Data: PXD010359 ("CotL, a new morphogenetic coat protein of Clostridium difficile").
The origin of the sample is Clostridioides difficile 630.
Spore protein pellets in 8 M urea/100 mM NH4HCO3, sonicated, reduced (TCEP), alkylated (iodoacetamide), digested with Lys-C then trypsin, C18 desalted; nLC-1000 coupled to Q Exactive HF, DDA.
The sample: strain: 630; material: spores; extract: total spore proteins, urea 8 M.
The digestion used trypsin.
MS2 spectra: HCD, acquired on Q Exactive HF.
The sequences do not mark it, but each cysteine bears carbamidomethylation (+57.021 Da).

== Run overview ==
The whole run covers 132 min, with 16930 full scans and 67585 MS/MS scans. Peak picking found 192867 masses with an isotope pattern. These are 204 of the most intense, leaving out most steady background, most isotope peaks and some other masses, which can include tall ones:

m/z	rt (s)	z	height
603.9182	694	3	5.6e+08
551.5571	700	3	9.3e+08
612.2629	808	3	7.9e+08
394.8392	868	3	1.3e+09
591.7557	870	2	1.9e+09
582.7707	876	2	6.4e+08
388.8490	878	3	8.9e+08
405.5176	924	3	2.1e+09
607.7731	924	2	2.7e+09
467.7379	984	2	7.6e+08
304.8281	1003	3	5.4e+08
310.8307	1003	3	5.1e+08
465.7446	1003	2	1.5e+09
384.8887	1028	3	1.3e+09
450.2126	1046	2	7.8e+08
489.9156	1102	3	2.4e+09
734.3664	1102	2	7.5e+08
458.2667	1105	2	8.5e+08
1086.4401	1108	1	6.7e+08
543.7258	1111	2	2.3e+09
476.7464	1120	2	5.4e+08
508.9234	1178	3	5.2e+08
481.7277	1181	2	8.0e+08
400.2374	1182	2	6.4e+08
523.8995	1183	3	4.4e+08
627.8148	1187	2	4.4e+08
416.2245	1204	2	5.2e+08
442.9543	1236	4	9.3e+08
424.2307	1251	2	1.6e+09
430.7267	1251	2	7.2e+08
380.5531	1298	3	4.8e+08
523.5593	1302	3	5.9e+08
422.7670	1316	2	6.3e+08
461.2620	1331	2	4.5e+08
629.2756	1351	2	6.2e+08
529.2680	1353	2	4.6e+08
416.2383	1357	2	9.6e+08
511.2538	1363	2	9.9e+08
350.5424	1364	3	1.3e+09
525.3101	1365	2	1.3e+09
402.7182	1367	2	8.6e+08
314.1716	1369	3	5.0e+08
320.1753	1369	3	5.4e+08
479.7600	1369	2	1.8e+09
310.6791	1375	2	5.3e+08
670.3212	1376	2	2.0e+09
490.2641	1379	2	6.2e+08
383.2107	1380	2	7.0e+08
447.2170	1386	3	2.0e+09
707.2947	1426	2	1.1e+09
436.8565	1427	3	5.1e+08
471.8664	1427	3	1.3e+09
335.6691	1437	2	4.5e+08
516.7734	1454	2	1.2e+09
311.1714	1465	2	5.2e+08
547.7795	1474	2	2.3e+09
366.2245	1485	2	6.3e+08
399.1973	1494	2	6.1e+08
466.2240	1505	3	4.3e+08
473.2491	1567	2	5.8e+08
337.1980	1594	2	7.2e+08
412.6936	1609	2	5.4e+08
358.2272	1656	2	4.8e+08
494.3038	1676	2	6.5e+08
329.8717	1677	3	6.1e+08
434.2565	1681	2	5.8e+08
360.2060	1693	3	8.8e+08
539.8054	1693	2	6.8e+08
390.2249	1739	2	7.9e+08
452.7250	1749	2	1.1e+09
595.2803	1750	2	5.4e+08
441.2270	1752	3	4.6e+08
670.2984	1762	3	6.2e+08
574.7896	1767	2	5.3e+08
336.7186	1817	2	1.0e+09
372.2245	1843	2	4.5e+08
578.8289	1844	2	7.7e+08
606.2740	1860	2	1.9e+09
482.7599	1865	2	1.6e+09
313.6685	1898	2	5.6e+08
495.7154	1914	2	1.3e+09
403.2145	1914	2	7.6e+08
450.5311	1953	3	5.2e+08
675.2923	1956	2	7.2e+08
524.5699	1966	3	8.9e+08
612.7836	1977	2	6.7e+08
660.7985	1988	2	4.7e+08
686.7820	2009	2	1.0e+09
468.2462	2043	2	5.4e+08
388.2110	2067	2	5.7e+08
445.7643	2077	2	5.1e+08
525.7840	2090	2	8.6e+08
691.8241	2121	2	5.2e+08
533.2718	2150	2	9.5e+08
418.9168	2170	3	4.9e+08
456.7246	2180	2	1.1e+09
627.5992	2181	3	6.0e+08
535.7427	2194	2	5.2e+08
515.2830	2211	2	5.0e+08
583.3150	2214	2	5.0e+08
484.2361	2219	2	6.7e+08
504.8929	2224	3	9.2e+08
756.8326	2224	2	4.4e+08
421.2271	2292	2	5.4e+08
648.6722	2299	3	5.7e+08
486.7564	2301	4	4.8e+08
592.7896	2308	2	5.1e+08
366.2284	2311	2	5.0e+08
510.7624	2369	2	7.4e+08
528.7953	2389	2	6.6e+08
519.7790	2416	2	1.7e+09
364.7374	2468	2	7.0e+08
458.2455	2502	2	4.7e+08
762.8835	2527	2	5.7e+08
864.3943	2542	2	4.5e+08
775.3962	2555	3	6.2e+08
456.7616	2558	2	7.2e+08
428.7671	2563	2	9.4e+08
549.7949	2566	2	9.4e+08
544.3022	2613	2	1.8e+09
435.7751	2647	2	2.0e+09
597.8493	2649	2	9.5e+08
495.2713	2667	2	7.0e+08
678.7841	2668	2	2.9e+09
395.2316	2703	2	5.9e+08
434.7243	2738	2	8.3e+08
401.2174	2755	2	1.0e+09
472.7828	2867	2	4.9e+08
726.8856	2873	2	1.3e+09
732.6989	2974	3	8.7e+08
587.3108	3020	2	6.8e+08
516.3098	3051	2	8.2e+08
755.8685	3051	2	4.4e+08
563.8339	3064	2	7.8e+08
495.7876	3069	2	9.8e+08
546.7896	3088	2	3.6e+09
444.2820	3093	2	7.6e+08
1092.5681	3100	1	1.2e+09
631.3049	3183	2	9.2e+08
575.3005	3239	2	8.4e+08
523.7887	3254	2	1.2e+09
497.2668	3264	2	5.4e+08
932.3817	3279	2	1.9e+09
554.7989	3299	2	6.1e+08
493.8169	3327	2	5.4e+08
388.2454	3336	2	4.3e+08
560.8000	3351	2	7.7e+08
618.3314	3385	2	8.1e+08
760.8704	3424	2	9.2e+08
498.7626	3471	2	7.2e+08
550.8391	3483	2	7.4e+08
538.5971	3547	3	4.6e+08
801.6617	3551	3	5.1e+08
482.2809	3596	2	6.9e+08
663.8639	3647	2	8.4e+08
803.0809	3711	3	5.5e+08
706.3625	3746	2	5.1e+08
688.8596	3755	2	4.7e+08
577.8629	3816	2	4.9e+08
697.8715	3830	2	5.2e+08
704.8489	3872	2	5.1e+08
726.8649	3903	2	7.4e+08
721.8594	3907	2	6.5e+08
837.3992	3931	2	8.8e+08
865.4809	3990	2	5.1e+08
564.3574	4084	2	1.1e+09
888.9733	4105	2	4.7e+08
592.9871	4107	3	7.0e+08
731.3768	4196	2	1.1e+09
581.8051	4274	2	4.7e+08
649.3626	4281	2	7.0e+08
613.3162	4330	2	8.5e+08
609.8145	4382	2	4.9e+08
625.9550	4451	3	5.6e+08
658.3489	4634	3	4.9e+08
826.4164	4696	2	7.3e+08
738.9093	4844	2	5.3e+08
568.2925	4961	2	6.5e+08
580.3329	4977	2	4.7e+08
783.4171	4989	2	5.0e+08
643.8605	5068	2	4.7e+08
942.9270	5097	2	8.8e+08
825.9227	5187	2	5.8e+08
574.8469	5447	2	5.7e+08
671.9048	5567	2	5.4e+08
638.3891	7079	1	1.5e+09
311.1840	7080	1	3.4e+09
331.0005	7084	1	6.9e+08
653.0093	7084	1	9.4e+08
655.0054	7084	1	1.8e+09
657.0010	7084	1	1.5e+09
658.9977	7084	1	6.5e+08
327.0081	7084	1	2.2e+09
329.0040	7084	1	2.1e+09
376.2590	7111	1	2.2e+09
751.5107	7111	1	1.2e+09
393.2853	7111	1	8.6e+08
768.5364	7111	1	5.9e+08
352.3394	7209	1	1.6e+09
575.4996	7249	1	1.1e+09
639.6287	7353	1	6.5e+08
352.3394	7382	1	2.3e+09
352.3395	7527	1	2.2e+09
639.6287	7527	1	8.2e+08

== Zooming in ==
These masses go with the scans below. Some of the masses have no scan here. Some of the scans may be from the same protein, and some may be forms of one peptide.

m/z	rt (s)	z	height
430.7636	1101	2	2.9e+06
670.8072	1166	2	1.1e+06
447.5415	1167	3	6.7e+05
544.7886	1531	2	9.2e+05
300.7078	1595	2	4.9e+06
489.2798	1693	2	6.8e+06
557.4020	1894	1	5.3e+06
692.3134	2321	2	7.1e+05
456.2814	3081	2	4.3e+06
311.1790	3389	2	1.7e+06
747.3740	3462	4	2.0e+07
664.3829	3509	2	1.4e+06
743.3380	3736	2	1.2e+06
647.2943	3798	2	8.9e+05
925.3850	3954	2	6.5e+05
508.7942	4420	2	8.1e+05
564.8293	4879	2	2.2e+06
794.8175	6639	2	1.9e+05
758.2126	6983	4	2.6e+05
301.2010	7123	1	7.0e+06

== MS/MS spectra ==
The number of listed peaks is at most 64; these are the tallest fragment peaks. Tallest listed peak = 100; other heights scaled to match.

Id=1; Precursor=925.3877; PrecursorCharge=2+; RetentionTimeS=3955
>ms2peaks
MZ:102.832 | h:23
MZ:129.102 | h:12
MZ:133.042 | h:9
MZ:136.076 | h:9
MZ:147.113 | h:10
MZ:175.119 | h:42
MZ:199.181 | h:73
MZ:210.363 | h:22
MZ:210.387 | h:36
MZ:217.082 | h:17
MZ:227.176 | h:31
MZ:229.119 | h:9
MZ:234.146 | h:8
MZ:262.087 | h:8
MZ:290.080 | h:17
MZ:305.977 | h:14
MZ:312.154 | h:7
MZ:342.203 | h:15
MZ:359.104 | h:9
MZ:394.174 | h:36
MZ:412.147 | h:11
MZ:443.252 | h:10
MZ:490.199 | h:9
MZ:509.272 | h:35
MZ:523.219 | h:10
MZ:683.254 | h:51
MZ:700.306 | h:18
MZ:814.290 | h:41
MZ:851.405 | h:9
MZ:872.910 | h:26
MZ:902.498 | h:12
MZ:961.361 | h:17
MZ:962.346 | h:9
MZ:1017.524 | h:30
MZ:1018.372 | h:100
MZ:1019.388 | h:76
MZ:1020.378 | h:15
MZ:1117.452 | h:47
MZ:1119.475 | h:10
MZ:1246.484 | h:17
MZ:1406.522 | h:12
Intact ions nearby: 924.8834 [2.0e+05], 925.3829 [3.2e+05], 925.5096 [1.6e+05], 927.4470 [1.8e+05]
Fragment annotation:
129.102,y1-H2O
133.042,imm. C(cam)
147.113,y1
199.181,a2
217.082,internal DT
227.176,b2
229.119,internal LD
234.146,y2
262.087,internal TC
290.080,internal CE
342.203,b3
394.174,y3
443.252,b4
490.199,internal LDTC
523.219,y4
683.254,y5
814.290,y6
961.361,y7
1018.372,y8
1117.452,y9
1246.484,y10
1406.522,y11
Peptide matches:
  ILDTCEVGFMCECSK at M+1 (99%)
From: 33 kDa chaperonin (hslO, Q17ZW5)

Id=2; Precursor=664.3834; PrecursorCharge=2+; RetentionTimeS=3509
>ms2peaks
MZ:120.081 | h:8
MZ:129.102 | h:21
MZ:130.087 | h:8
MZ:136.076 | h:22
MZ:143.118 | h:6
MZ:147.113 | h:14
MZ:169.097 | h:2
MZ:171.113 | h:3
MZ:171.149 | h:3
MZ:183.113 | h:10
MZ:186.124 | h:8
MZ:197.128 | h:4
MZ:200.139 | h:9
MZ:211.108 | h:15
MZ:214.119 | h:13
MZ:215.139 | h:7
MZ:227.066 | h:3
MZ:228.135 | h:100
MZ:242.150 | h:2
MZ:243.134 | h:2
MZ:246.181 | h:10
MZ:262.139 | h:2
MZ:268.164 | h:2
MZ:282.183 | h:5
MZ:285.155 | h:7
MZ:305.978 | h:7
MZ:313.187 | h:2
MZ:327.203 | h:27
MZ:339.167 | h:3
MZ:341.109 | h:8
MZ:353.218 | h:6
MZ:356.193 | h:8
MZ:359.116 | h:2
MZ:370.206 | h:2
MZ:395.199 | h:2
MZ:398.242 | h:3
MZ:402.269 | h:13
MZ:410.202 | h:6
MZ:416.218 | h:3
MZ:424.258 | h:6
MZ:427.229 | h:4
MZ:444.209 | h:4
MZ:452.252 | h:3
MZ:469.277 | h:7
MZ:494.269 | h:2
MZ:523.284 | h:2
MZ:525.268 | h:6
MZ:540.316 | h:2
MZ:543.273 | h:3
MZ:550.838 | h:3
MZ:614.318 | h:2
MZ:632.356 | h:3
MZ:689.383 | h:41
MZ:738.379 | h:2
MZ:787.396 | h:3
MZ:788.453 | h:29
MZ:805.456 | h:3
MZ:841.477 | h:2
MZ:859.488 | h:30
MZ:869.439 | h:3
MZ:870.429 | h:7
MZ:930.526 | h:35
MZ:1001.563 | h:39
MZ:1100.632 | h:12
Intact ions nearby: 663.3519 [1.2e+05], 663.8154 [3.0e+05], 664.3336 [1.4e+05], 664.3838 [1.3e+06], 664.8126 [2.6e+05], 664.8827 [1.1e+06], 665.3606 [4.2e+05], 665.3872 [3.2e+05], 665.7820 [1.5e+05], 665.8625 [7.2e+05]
Fragment annotation:
129.102,y1-H2O
130.087,y1-NH3
143.118,internal VA-CO
147.113,y1
171.113,internal VA
186.124,internal NV-CO
200.139,a2
211.108,b2-NH3
214.119,internal NV
228.135,b2
242.150,internal VAA
246.181,y2
285.155,internal NVA
313.187,internal VAAA
327.203,b3
356.193,internal NVAA
398.242,b4
402.269,y4
452.252,b5-NH3
469.277,b5
523.284,b6-NH3
540.316,b6
632.356,y6
689.383,y7
788.453,y8
841.477,y9-H2O
859.488,y9
930.526,y10
1001.563,y11
1100.632,y12
Peptide matches:
  LNVAAAVGTEGVVK (99%)
From: 33 kDa chaperonin (hslO, Q17ZW5)

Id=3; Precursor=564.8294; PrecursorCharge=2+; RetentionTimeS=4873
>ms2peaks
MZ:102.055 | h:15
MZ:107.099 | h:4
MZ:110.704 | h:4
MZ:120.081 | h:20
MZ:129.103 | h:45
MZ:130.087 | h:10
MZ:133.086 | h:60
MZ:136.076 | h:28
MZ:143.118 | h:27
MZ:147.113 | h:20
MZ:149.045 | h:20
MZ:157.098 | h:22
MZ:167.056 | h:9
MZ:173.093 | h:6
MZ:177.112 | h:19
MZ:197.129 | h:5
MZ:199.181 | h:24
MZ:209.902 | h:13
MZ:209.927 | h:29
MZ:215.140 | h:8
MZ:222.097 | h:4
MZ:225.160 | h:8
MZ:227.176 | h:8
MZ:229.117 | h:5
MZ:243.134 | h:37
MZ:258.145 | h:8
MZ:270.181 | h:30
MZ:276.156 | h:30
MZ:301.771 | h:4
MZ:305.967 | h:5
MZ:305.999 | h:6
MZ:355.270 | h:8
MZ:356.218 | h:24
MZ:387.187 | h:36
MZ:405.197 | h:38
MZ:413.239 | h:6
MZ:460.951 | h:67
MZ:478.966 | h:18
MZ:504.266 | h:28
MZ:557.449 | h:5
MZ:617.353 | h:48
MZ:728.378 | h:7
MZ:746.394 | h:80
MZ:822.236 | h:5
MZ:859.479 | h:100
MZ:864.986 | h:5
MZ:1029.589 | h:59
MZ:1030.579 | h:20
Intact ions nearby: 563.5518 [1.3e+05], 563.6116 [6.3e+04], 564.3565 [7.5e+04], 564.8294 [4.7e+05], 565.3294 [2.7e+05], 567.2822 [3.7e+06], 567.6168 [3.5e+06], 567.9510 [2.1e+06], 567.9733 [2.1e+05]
Fragment annotation:
102.055,imm. E
129.103,a2
130.087,y1-NH3
147.113,y1
157.098,b2
199.181,internal IL-CO
215.140,internal LE-CO
227.176,internal IL
229.117,internal VE
243.134,internal LE
258.145,y2-H2O
270.181,b3
276.156,y2
356.218,internal ILE
387.187,y3-H2O
405.197,y3
413.239,internal GILE
504.266,y4
617.353,y5
728.378,y6-H2O
746.394,y6
859.479,y7
1029.589,y9
Peptide matches:
  VGILELVEEK (99%)
From: Transcriptional regulator, ArsR family (CD630_05590, Q189A5)

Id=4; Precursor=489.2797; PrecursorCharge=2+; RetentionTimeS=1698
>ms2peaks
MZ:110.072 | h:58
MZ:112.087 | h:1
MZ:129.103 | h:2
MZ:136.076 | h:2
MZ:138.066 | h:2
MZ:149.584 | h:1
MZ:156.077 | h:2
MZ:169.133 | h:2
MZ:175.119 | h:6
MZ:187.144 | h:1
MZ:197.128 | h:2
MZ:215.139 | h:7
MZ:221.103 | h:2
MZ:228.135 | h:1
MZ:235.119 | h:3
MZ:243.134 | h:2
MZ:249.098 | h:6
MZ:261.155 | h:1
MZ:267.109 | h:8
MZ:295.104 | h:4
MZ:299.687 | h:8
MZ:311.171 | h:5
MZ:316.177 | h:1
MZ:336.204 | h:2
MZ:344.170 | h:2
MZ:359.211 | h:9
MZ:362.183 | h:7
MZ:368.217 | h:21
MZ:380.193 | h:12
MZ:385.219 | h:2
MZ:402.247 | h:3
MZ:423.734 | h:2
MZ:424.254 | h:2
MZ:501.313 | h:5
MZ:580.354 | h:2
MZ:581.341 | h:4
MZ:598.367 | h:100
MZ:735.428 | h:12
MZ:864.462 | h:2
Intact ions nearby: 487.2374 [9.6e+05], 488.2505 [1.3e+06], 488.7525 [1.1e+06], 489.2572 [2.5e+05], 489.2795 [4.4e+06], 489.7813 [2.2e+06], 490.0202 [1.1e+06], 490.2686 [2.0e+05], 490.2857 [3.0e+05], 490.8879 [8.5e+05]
Fragment annotation: none made
Peptide matches: none found

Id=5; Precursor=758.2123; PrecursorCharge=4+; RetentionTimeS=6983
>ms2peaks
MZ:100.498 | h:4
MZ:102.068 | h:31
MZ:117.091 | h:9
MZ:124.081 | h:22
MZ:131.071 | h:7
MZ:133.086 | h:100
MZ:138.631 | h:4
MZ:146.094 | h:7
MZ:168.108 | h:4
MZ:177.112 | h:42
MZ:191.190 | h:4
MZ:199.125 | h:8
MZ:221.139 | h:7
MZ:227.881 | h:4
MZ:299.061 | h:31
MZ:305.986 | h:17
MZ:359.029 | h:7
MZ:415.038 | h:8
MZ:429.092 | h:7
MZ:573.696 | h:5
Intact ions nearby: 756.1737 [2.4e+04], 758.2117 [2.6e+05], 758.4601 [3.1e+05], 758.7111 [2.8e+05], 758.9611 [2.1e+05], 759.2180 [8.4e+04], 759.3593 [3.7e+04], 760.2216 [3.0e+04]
Fragment annotation: none made
Peptide matches: no confident match

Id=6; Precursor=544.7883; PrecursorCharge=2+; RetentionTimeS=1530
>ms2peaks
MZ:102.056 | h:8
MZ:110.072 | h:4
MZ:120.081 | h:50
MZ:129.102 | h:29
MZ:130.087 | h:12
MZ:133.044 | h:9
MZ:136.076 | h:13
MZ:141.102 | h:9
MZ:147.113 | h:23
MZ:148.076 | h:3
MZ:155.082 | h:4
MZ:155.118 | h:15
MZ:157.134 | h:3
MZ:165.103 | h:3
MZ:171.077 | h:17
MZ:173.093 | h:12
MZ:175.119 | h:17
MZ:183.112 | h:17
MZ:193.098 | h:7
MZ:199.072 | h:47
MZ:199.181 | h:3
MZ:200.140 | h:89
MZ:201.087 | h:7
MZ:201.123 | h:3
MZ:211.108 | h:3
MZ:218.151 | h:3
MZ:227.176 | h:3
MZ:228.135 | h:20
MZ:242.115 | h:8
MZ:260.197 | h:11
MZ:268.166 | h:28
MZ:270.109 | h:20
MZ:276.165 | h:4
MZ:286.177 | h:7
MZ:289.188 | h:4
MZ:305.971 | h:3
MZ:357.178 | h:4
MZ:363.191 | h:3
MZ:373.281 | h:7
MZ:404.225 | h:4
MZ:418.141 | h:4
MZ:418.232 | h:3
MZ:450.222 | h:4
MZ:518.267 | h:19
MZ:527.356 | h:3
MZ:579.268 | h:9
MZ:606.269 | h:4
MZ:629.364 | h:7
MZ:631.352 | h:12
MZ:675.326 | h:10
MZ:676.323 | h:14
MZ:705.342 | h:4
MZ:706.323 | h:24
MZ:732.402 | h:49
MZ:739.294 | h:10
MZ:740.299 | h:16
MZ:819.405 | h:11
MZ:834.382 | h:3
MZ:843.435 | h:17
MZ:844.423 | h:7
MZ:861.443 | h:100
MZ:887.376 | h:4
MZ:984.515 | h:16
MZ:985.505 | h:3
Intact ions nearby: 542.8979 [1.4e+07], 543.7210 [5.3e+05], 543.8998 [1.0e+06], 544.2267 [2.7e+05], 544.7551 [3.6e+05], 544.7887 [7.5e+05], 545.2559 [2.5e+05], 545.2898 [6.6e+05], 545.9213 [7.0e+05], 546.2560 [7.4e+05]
Fragment annotation:
102.056,imm. E
175.119,y1
200.140,a2
211.108,b2-NH3
228.135,b2
276.165,y2
357.178,b3
404.225,y3
518.267,y4
631.352,y5
732.402,y6
843.435,y7-H2O
844.423,y7-NH3
861.443,y7
Peptide matches:
  NIETINQTR (99%)
From: Transcriptional regulator, RpiR family (CD630_30440, Q184N2)

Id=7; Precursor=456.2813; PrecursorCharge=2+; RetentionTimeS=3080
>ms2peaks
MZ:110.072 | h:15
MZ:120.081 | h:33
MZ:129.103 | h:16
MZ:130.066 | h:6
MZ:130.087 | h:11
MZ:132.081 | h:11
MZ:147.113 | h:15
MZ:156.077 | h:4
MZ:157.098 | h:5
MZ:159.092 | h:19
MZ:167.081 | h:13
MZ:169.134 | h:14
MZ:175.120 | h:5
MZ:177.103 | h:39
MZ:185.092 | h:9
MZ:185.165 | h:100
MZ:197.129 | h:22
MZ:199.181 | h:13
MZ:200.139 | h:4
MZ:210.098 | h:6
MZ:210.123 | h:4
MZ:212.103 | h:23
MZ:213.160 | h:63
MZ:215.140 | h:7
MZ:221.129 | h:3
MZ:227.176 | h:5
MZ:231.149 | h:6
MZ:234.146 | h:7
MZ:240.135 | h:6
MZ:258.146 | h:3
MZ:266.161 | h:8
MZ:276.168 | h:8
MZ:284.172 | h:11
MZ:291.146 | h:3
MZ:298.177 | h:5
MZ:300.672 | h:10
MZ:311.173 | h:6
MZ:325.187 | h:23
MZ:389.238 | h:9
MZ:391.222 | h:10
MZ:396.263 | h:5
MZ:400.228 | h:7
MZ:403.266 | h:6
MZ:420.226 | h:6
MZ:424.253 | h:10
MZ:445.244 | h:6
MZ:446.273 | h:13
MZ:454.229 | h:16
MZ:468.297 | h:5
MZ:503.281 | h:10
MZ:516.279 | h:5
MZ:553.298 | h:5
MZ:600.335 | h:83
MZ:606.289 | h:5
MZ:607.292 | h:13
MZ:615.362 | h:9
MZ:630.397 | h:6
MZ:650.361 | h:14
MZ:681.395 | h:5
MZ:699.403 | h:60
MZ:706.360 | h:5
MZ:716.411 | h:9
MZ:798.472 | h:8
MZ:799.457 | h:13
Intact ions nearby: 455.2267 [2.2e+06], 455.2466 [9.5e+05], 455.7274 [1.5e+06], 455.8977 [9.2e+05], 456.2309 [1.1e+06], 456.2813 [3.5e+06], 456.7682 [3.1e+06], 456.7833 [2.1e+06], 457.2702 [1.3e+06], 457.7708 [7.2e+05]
Fragment annotation:
129.103,y1-H2O
130.087,y1-NH3
147.113,y1
169.134,internal VP-CO
185.165,a2
197.129,internal VP
212.103,internal PN
213.160,b2
258.146,y2-H2O
300.672,y5++
311.173,internal VPN
325.187,internal PNI
389.238,y3
391.222,y7-NH3++
424.253,internal VPNI
454.229,internal PNIE
503.281,y4
600.335,y5
681.395,y6-H2O
699.403,y6
798.472,y7
Peptide matches:
  LVVPNIEK (95%)
From: Transcriptional regulator, RpiR family (CD630_30440, Q184N2)

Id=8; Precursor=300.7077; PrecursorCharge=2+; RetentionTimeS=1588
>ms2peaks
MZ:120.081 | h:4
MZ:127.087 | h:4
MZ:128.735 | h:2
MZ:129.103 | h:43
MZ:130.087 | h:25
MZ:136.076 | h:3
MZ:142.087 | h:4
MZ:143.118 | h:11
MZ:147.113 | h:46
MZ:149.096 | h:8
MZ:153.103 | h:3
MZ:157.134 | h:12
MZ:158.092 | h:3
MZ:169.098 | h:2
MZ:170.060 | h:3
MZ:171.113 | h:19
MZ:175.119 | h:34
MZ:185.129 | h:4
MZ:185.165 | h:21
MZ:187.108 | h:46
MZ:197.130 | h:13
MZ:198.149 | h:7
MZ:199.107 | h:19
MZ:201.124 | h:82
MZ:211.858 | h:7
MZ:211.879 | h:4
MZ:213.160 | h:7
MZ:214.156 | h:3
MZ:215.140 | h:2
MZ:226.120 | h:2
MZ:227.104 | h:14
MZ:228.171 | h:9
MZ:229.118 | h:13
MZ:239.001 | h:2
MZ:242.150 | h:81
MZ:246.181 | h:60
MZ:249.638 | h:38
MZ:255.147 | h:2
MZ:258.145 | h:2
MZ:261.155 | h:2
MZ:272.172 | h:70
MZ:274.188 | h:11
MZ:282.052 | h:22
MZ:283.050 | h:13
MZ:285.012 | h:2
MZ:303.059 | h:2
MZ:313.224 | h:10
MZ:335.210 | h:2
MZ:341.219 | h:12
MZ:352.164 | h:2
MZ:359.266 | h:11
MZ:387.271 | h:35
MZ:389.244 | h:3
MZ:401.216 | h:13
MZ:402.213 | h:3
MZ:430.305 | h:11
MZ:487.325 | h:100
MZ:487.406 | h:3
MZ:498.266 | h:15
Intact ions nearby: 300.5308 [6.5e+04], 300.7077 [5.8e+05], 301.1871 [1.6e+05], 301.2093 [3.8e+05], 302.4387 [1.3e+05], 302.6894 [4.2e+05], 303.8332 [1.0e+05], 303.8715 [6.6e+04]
Fragment annotation: none made
Peptide matches: unidentified

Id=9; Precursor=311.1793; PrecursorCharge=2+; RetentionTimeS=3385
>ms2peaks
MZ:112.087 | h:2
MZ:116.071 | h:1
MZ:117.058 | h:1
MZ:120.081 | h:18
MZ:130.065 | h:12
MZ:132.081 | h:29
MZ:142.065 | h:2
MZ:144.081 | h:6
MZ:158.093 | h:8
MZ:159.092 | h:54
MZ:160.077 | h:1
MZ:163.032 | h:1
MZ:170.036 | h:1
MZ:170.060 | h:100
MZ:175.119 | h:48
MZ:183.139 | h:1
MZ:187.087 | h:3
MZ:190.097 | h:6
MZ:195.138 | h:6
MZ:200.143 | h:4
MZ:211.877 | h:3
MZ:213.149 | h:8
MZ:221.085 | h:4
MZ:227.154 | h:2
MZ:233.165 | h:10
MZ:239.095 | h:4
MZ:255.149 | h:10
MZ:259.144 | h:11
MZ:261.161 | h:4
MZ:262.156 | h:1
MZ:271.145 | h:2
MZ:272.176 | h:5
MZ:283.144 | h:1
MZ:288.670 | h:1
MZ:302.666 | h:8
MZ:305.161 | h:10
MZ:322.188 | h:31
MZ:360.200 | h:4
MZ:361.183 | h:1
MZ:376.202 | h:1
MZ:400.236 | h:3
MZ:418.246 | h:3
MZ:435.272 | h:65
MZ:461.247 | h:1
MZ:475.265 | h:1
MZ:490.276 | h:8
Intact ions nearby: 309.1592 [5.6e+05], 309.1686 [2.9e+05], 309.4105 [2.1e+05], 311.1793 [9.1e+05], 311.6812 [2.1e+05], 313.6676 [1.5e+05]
Fragment annotation: none made
Peptide matches: unidentified

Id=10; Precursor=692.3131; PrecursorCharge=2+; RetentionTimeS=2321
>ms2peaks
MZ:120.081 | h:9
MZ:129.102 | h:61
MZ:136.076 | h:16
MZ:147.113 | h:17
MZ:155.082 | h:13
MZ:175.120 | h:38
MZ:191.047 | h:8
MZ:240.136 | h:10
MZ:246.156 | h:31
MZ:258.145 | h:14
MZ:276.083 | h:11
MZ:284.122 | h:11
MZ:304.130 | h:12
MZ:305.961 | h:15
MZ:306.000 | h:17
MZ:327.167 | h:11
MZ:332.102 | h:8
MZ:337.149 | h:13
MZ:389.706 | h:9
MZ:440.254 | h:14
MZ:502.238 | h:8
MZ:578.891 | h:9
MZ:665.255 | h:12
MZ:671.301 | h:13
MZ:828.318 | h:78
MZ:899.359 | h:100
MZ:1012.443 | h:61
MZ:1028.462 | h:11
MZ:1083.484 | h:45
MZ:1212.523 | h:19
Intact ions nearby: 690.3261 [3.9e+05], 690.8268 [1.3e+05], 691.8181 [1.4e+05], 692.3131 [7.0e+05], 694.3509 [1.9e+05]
Fragment annotation: none made
Peptide matches: no confident match

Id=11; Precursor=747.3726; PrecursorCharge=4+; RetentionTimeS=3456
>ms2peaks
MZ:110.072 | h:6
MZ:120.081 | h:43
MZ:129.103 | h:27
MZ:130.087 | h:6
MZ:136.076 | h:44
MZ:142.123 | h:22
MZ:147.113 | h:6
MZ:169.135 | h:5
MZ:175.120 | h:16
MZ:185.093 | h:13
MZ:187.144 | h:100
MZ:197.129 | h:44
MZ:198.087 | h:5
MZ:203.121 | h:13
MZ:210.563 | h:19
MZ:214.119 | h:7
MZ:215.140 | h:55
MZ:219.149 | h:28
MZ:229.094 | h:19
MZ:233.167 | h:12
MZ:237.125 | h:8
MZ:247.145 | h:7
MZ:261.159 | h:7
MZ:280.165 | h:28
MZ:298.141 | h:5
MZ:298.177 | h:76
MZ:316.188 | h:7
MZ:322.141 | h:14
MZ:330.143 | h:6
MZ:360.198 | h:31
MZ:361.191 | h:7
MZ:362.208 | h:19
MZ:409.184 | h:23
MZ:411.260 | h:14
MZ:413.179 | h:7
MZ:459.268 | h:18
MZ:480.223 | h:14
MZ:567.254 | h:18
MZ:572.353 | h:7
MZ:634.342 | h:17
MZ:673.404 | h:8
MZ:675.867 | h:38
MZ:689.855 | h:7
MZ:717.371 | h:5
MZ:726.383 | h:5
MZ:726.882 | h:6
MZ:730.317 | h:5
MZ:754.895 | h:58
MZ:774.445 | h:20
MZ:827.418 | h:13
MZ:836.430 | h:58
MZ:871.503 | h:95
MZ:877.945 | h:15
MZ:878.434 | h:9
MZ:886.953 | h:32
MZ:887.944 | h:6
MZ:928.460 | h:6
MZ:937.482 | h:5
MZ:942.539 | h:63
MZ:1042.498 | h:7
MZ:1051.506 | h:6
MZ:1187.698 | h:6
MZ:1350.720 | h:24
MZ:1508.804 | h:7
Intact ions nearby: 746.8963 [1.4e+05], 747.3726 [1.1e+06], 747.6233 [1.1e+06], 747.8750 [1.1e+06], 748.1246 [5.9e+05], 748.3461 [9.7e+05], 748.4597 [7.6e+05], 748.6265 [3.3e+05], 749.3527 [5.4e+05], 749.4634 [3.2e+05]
Fragment annotation: none made
Peptide matches: unidentified

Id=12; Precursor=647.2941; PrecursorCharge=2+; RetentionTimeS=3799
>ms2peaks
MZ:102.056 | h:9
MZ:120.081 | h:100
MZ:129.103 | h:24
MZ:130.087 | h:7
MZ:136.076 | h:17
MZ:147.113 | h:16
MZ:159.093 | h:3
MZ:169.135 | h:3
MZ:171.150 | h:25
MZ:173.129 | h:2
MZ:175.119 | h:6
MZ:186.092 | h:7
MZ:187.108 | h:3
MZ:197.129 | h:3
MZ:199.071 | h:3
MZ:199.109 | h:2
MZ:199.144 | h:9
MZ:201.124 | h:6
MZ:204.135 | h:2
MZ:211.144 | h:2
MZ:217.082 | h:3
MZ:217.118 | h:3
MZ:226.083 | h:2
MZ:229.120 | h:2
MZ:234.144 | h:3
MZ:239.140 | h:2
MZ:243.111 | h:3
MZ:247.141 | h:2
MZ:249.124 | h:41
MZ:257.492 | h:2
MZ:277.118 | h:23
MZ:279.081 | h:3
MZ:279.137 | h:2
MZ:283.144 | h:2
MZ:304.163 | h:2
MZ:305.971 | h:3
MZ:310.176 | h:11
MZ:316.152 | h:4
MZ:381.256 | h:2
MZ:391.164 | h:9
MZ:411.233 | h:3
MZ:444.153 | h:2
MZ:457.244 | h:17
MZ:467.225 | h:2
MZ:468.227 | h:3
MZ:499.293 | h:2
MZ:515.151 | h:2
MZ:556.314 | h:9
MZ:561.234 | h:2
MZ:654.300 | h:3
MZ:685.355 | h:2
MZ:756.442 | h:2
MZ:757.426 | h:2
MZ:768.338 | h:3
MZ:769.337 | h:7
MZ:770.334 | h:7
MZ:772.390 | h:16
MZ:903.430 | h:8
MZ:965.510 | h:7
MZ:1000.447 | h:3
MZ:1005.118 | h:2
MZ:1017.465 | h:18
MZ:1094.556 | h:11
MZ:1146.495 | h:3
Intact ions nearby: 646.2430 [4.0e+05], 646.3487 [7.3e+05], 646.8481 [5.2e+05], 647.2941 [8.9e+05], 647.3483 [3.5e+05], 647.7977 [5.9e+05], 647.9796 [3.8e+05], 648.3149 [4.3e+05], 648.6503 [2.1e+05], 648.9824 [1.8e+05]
Fragment annotation:
102.056,imm. E
120.081,imm. F
129.103,y1-H2O
130.087,y1-NH3
136.076,imm. Y
147.113,y1
199.071,internal SE-H2O
201.124,internal EV-CO
217.082,internal SE
229.120,internal EV
249.124,a2
277.118,b2
310.176,y2
316.152,internal SEV
391.164,b3
457.244,y3
556.314,y4
685.355,y5
772.390,y6
903.430,y7
1000.447,y8-NH3
1017.465,y8
Peptide matches:
  FENMSEVFYK (99%)
From: Transcriptional regulator, ArsR family (CD630_05590, Q189A5)

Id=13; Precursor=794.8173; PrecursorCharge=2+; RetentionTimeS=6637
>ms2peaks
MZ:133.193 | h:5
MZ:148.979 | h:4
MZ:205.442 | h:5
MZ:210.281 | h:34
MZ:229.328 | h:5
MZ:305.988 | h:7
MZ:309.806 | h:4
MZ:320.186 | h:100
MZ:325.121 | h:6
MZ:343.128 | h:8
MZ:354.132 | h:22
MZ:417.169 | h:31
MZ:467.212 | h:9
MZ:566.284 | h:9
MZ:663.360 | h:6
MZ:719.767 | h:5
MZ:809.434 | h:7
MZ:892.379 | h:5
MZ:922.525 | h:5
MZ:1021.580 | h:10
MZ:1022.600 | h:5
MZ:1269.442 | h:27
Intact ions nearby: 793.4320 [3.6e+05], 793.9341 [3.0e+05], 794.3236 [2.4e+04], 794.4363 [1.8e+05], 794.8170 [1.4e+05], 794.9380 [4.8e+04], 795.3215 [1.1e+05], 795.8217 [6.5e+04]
Fragment annotation: none made
Peptide matches: unknown

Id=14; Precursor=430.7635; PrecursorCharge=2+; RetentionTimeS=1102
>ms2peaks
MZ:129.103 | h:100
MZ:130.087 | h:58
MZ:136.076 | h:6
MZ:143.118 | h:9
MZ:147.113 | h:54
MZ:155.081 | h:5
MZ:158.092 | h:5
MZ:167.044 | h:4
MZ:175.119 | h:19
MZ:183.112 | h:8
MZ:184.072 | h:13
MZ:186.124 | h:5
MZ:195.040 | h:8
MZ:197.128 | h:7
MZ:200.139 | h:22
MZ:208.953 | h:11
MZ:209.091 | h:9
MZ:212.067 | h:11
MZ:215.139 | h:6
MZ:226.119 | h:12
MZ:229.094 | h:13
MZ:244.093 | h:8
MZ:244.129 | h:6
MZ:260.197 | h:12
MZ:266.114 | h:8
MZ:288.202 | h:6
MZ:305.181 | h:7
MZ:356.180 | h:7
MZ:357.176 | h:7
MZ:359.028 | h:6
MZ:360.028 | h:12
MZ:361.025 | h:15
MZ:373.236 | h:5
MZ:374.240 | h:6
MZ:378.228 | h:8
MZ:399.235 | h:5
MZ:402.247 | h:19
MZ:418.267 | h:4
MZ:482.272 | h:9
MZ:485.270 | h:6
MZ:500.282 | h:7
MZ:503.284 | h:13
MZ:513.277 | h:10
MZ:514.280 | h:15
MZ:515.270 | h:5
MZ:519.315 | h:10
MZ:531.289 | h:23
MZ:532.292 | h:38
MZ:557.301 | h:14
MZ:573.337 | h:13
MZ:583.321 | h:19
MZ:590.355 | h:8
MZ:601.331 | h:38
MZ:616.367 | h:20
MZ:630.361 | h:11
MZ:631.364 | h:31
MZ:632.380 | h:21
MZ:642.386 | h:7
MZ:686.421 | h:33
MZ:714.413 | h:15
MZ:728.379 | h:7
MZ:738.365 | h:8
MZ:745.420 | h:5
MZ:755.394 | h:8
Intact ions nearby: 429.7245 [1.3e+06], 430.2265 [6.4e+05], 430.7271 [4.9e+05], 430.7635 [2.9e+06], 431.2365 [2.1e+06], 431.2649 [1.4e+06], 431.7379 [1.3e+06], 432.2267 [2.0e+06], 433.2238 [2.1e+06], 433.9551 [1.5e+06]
Fragment annotation:
129.103,y1-H2O
130.087,y1-NH3
147.113,y1
260.197,y2
399.235,b3
482.272,b4-H2O
500.282,b4
573.337,a5
583.321,b5-H2O
601.331,b5
686.421,a6
714.413,b6
Peptide matches:
  REITTLK (45%)

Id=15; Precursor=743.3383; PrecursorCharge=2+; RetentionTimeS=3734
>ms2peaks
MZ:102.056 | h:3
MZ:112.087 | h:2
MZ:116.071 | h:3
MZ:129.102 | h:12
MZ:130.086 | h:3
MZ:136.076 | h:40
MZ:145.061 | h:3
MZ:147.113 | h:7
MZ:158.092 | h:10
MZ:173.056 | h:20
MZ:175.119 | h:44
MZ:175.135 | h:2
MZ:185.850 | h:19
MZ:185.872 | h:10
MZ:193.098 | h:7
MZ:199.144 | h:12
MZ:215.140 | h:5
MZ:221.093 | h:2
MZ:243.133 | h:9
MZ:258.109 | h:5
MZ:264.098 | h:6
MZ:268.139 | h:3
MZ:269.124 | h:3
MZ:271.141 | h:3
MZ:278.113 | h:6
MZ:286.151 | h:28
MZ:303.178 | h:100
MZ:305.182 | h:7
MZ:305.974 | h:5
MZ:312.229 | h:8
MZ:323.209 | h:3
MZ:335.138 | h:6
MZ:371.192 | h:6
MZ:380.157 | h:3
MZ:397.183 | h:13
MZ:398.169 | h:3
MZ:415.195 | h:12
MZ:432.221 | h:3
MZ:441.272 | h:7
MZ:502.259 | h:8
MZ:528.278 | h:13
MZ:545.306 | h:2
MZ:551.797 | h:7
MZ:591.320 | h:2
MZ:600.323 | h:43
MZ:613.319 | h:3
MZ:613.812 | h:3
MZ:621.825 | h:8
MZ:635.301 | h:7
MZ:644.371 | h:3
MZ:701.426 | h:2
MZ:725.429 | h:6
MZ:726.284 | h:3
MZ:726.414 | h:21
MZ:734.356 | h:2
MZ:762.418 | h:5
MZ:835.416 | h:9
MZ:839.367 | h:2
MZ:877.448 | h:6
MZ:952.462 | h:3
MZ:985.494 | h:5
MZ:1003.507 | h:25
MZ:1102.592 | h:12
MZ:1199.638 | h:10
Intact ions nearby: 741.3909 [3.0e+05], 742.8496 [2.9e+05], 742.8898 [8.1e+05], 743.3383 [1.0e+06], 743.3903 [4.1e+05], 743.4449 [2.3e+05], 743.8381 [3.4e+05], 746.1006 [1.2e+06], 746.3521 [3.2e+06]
Fragment annotation: none made
Peptide matches: no confident match

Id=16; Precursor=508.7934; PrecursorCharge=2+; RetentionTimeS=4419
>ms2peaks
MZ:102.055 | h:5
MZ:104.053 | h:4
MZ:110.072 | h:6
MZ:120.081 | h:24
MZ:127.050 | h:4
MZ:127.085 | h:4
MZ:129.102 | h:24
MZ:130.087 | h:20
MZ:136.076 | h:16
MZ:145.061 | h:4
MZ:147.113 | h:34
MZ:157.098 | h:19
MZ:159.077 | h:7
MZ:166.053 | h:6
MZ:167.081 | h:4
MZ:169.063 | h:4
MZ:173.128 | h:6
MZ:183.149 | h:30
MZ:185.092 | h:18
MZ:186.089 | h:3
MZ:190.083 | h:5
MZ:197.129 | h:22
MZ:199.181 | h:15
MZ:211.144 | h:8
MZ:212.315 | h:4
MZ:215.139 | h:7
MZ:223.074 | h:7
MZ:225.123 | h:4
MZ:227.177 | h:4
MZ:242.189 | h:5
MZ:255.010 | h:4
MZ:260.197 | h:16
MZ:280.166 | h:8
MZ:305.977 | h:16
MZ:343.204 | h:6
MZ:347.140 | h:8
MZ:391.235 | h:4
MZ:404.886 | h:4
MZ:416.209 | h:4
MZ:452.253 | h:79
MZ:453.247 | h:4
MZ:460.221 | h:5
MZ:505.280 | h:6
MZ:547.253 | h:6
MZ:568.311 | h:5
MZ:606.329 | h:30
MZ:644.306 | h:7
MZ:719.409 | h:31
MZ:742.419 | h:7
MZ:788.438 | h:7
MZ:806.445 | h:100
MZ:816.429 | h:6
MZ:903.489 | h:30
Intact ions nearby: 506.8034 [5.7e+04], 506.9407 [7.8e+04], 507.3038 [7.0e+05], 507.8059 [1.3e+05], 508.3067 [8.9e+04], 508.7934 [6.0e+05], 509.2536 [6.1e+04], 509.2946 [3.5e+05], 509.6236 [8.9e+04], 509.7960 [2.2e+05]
Fragment annotation:
104.053,imm. M
129.102,y1-H2O
130.087,y1-NH3
147.113,y1
157.098,internal PS-CO
167.081,internal PS-H2O
183.149,a2
185.092,internal PS
197.129,internal IT-H2O
211.144,b2
215.139,internal IT
242.189,y2-H2O
260.197,y2
280.166,b3-H2O
347.140,internal TNM
391.235,y3
452.253,y8++
460.221,internal ITNM
505.280,y4
606.329,y5
644.306,internal PSITNM
719.409,y6
788.438,y7-H2O
806.445,y7
Peptide matches:
  LPSITNMLK (99%)
From: 33 kDa chaperonin (hslO, Q17ZW5)

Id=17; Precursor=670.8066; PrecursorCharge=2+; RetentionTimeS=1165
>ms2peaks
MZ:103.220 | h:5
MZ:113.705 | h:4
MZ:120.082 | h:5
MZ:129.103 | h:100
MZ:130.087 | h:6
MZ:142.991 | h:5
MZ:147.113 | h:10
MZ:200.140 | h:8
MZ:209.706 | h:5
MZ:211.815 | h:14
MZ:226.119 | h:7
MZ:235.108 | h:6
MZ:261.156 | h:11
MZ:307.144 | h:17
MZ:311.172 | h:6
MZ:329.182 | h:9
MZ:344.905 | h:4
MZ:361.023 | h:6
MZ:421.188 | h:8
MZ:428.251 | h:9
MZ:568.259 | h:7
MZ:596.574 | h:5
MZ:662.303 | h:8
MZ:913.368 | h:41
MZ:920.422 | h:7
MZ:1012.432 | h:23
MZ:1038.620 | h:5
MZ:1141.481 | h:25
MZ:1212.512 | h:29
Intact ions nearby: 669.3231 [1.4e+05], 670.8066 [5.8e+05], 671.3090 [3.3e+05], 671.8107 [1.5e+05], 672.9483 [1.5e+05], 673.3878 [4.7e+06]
Fragment annotation:
120.082,imm. F
129.103,y1-H2O
130.087,y1-NH3
147.113,y1
200.140,b2
261.156,y2
311.172,b3-H2O
329.182,b3
421.188,y3
428.251,b4
568.259,y4
662.303,precursor-NH3++
913.368,y7
920.422,b8
1012.432,y8
1141.481,y9
1212.512,y10
Peptide matches:
  KAEVGCQFCNK (99%)
From: 33 kDa chaperonin (hslO, Q17ZW5)

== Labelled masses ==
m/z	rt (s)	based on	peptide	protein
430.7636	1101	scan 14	REITTLK (only a guess)	-
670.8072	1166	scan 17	KAEVGCQFCNK	hslO
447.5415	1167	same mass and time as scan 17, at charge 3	KAEVGCQFCNK	hslO
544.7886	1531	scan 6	NIETINQTR	Transcriptional regulator, RpiR family (Q184N2)
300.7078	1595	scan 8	no label	-
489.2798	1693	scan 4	no label	-
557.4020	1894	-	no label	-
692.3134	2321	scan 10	no label	-
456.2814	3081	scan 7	LVVPNIEK	Transcriptional regulator, RpiR family (Q184N2)
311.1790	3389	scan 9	no label	-
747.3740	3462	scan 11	no label	-
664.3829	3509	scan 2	LNVAAAVGTEGVVK	hslO
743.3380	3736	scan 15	no label	-
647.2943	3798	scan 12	FENMSEVFYK	Transcriptional regulator, ArsR family (Q189A5)
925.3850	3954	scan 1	ILDTCEVGFMCECSK at M+1	hslO
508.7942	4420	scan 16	LPSITNMLK	hslO
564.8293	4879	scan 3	VGILELVEEK	Transcriptional regulator, ArsR family (Q189A5)
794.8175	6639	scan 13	no label	-
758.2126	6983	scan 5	no label	-
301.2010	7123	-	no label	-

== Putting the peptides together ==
- Scans 1, 2, 16 and 17: 4 peptides of 33 kDa chaperonin (hslO, Q17ZW5). These scans cover residues 106-119, 199-207, 227-241 and 265-275 of its 291 residues.
- Scans 3 and 12: 2 peptides of Transcriptional regulator, ArsR family (CD630_05590, Q189A5). These scans cover residues 59-68 and 110-119 of its 187 residues.
- Scans 6 and 7: 2 peptides of Transcriptional regulator, RpiR family (CD630_30440, Q184N2). These scans cover residues 103-111 and 225-232 of its 283 residues.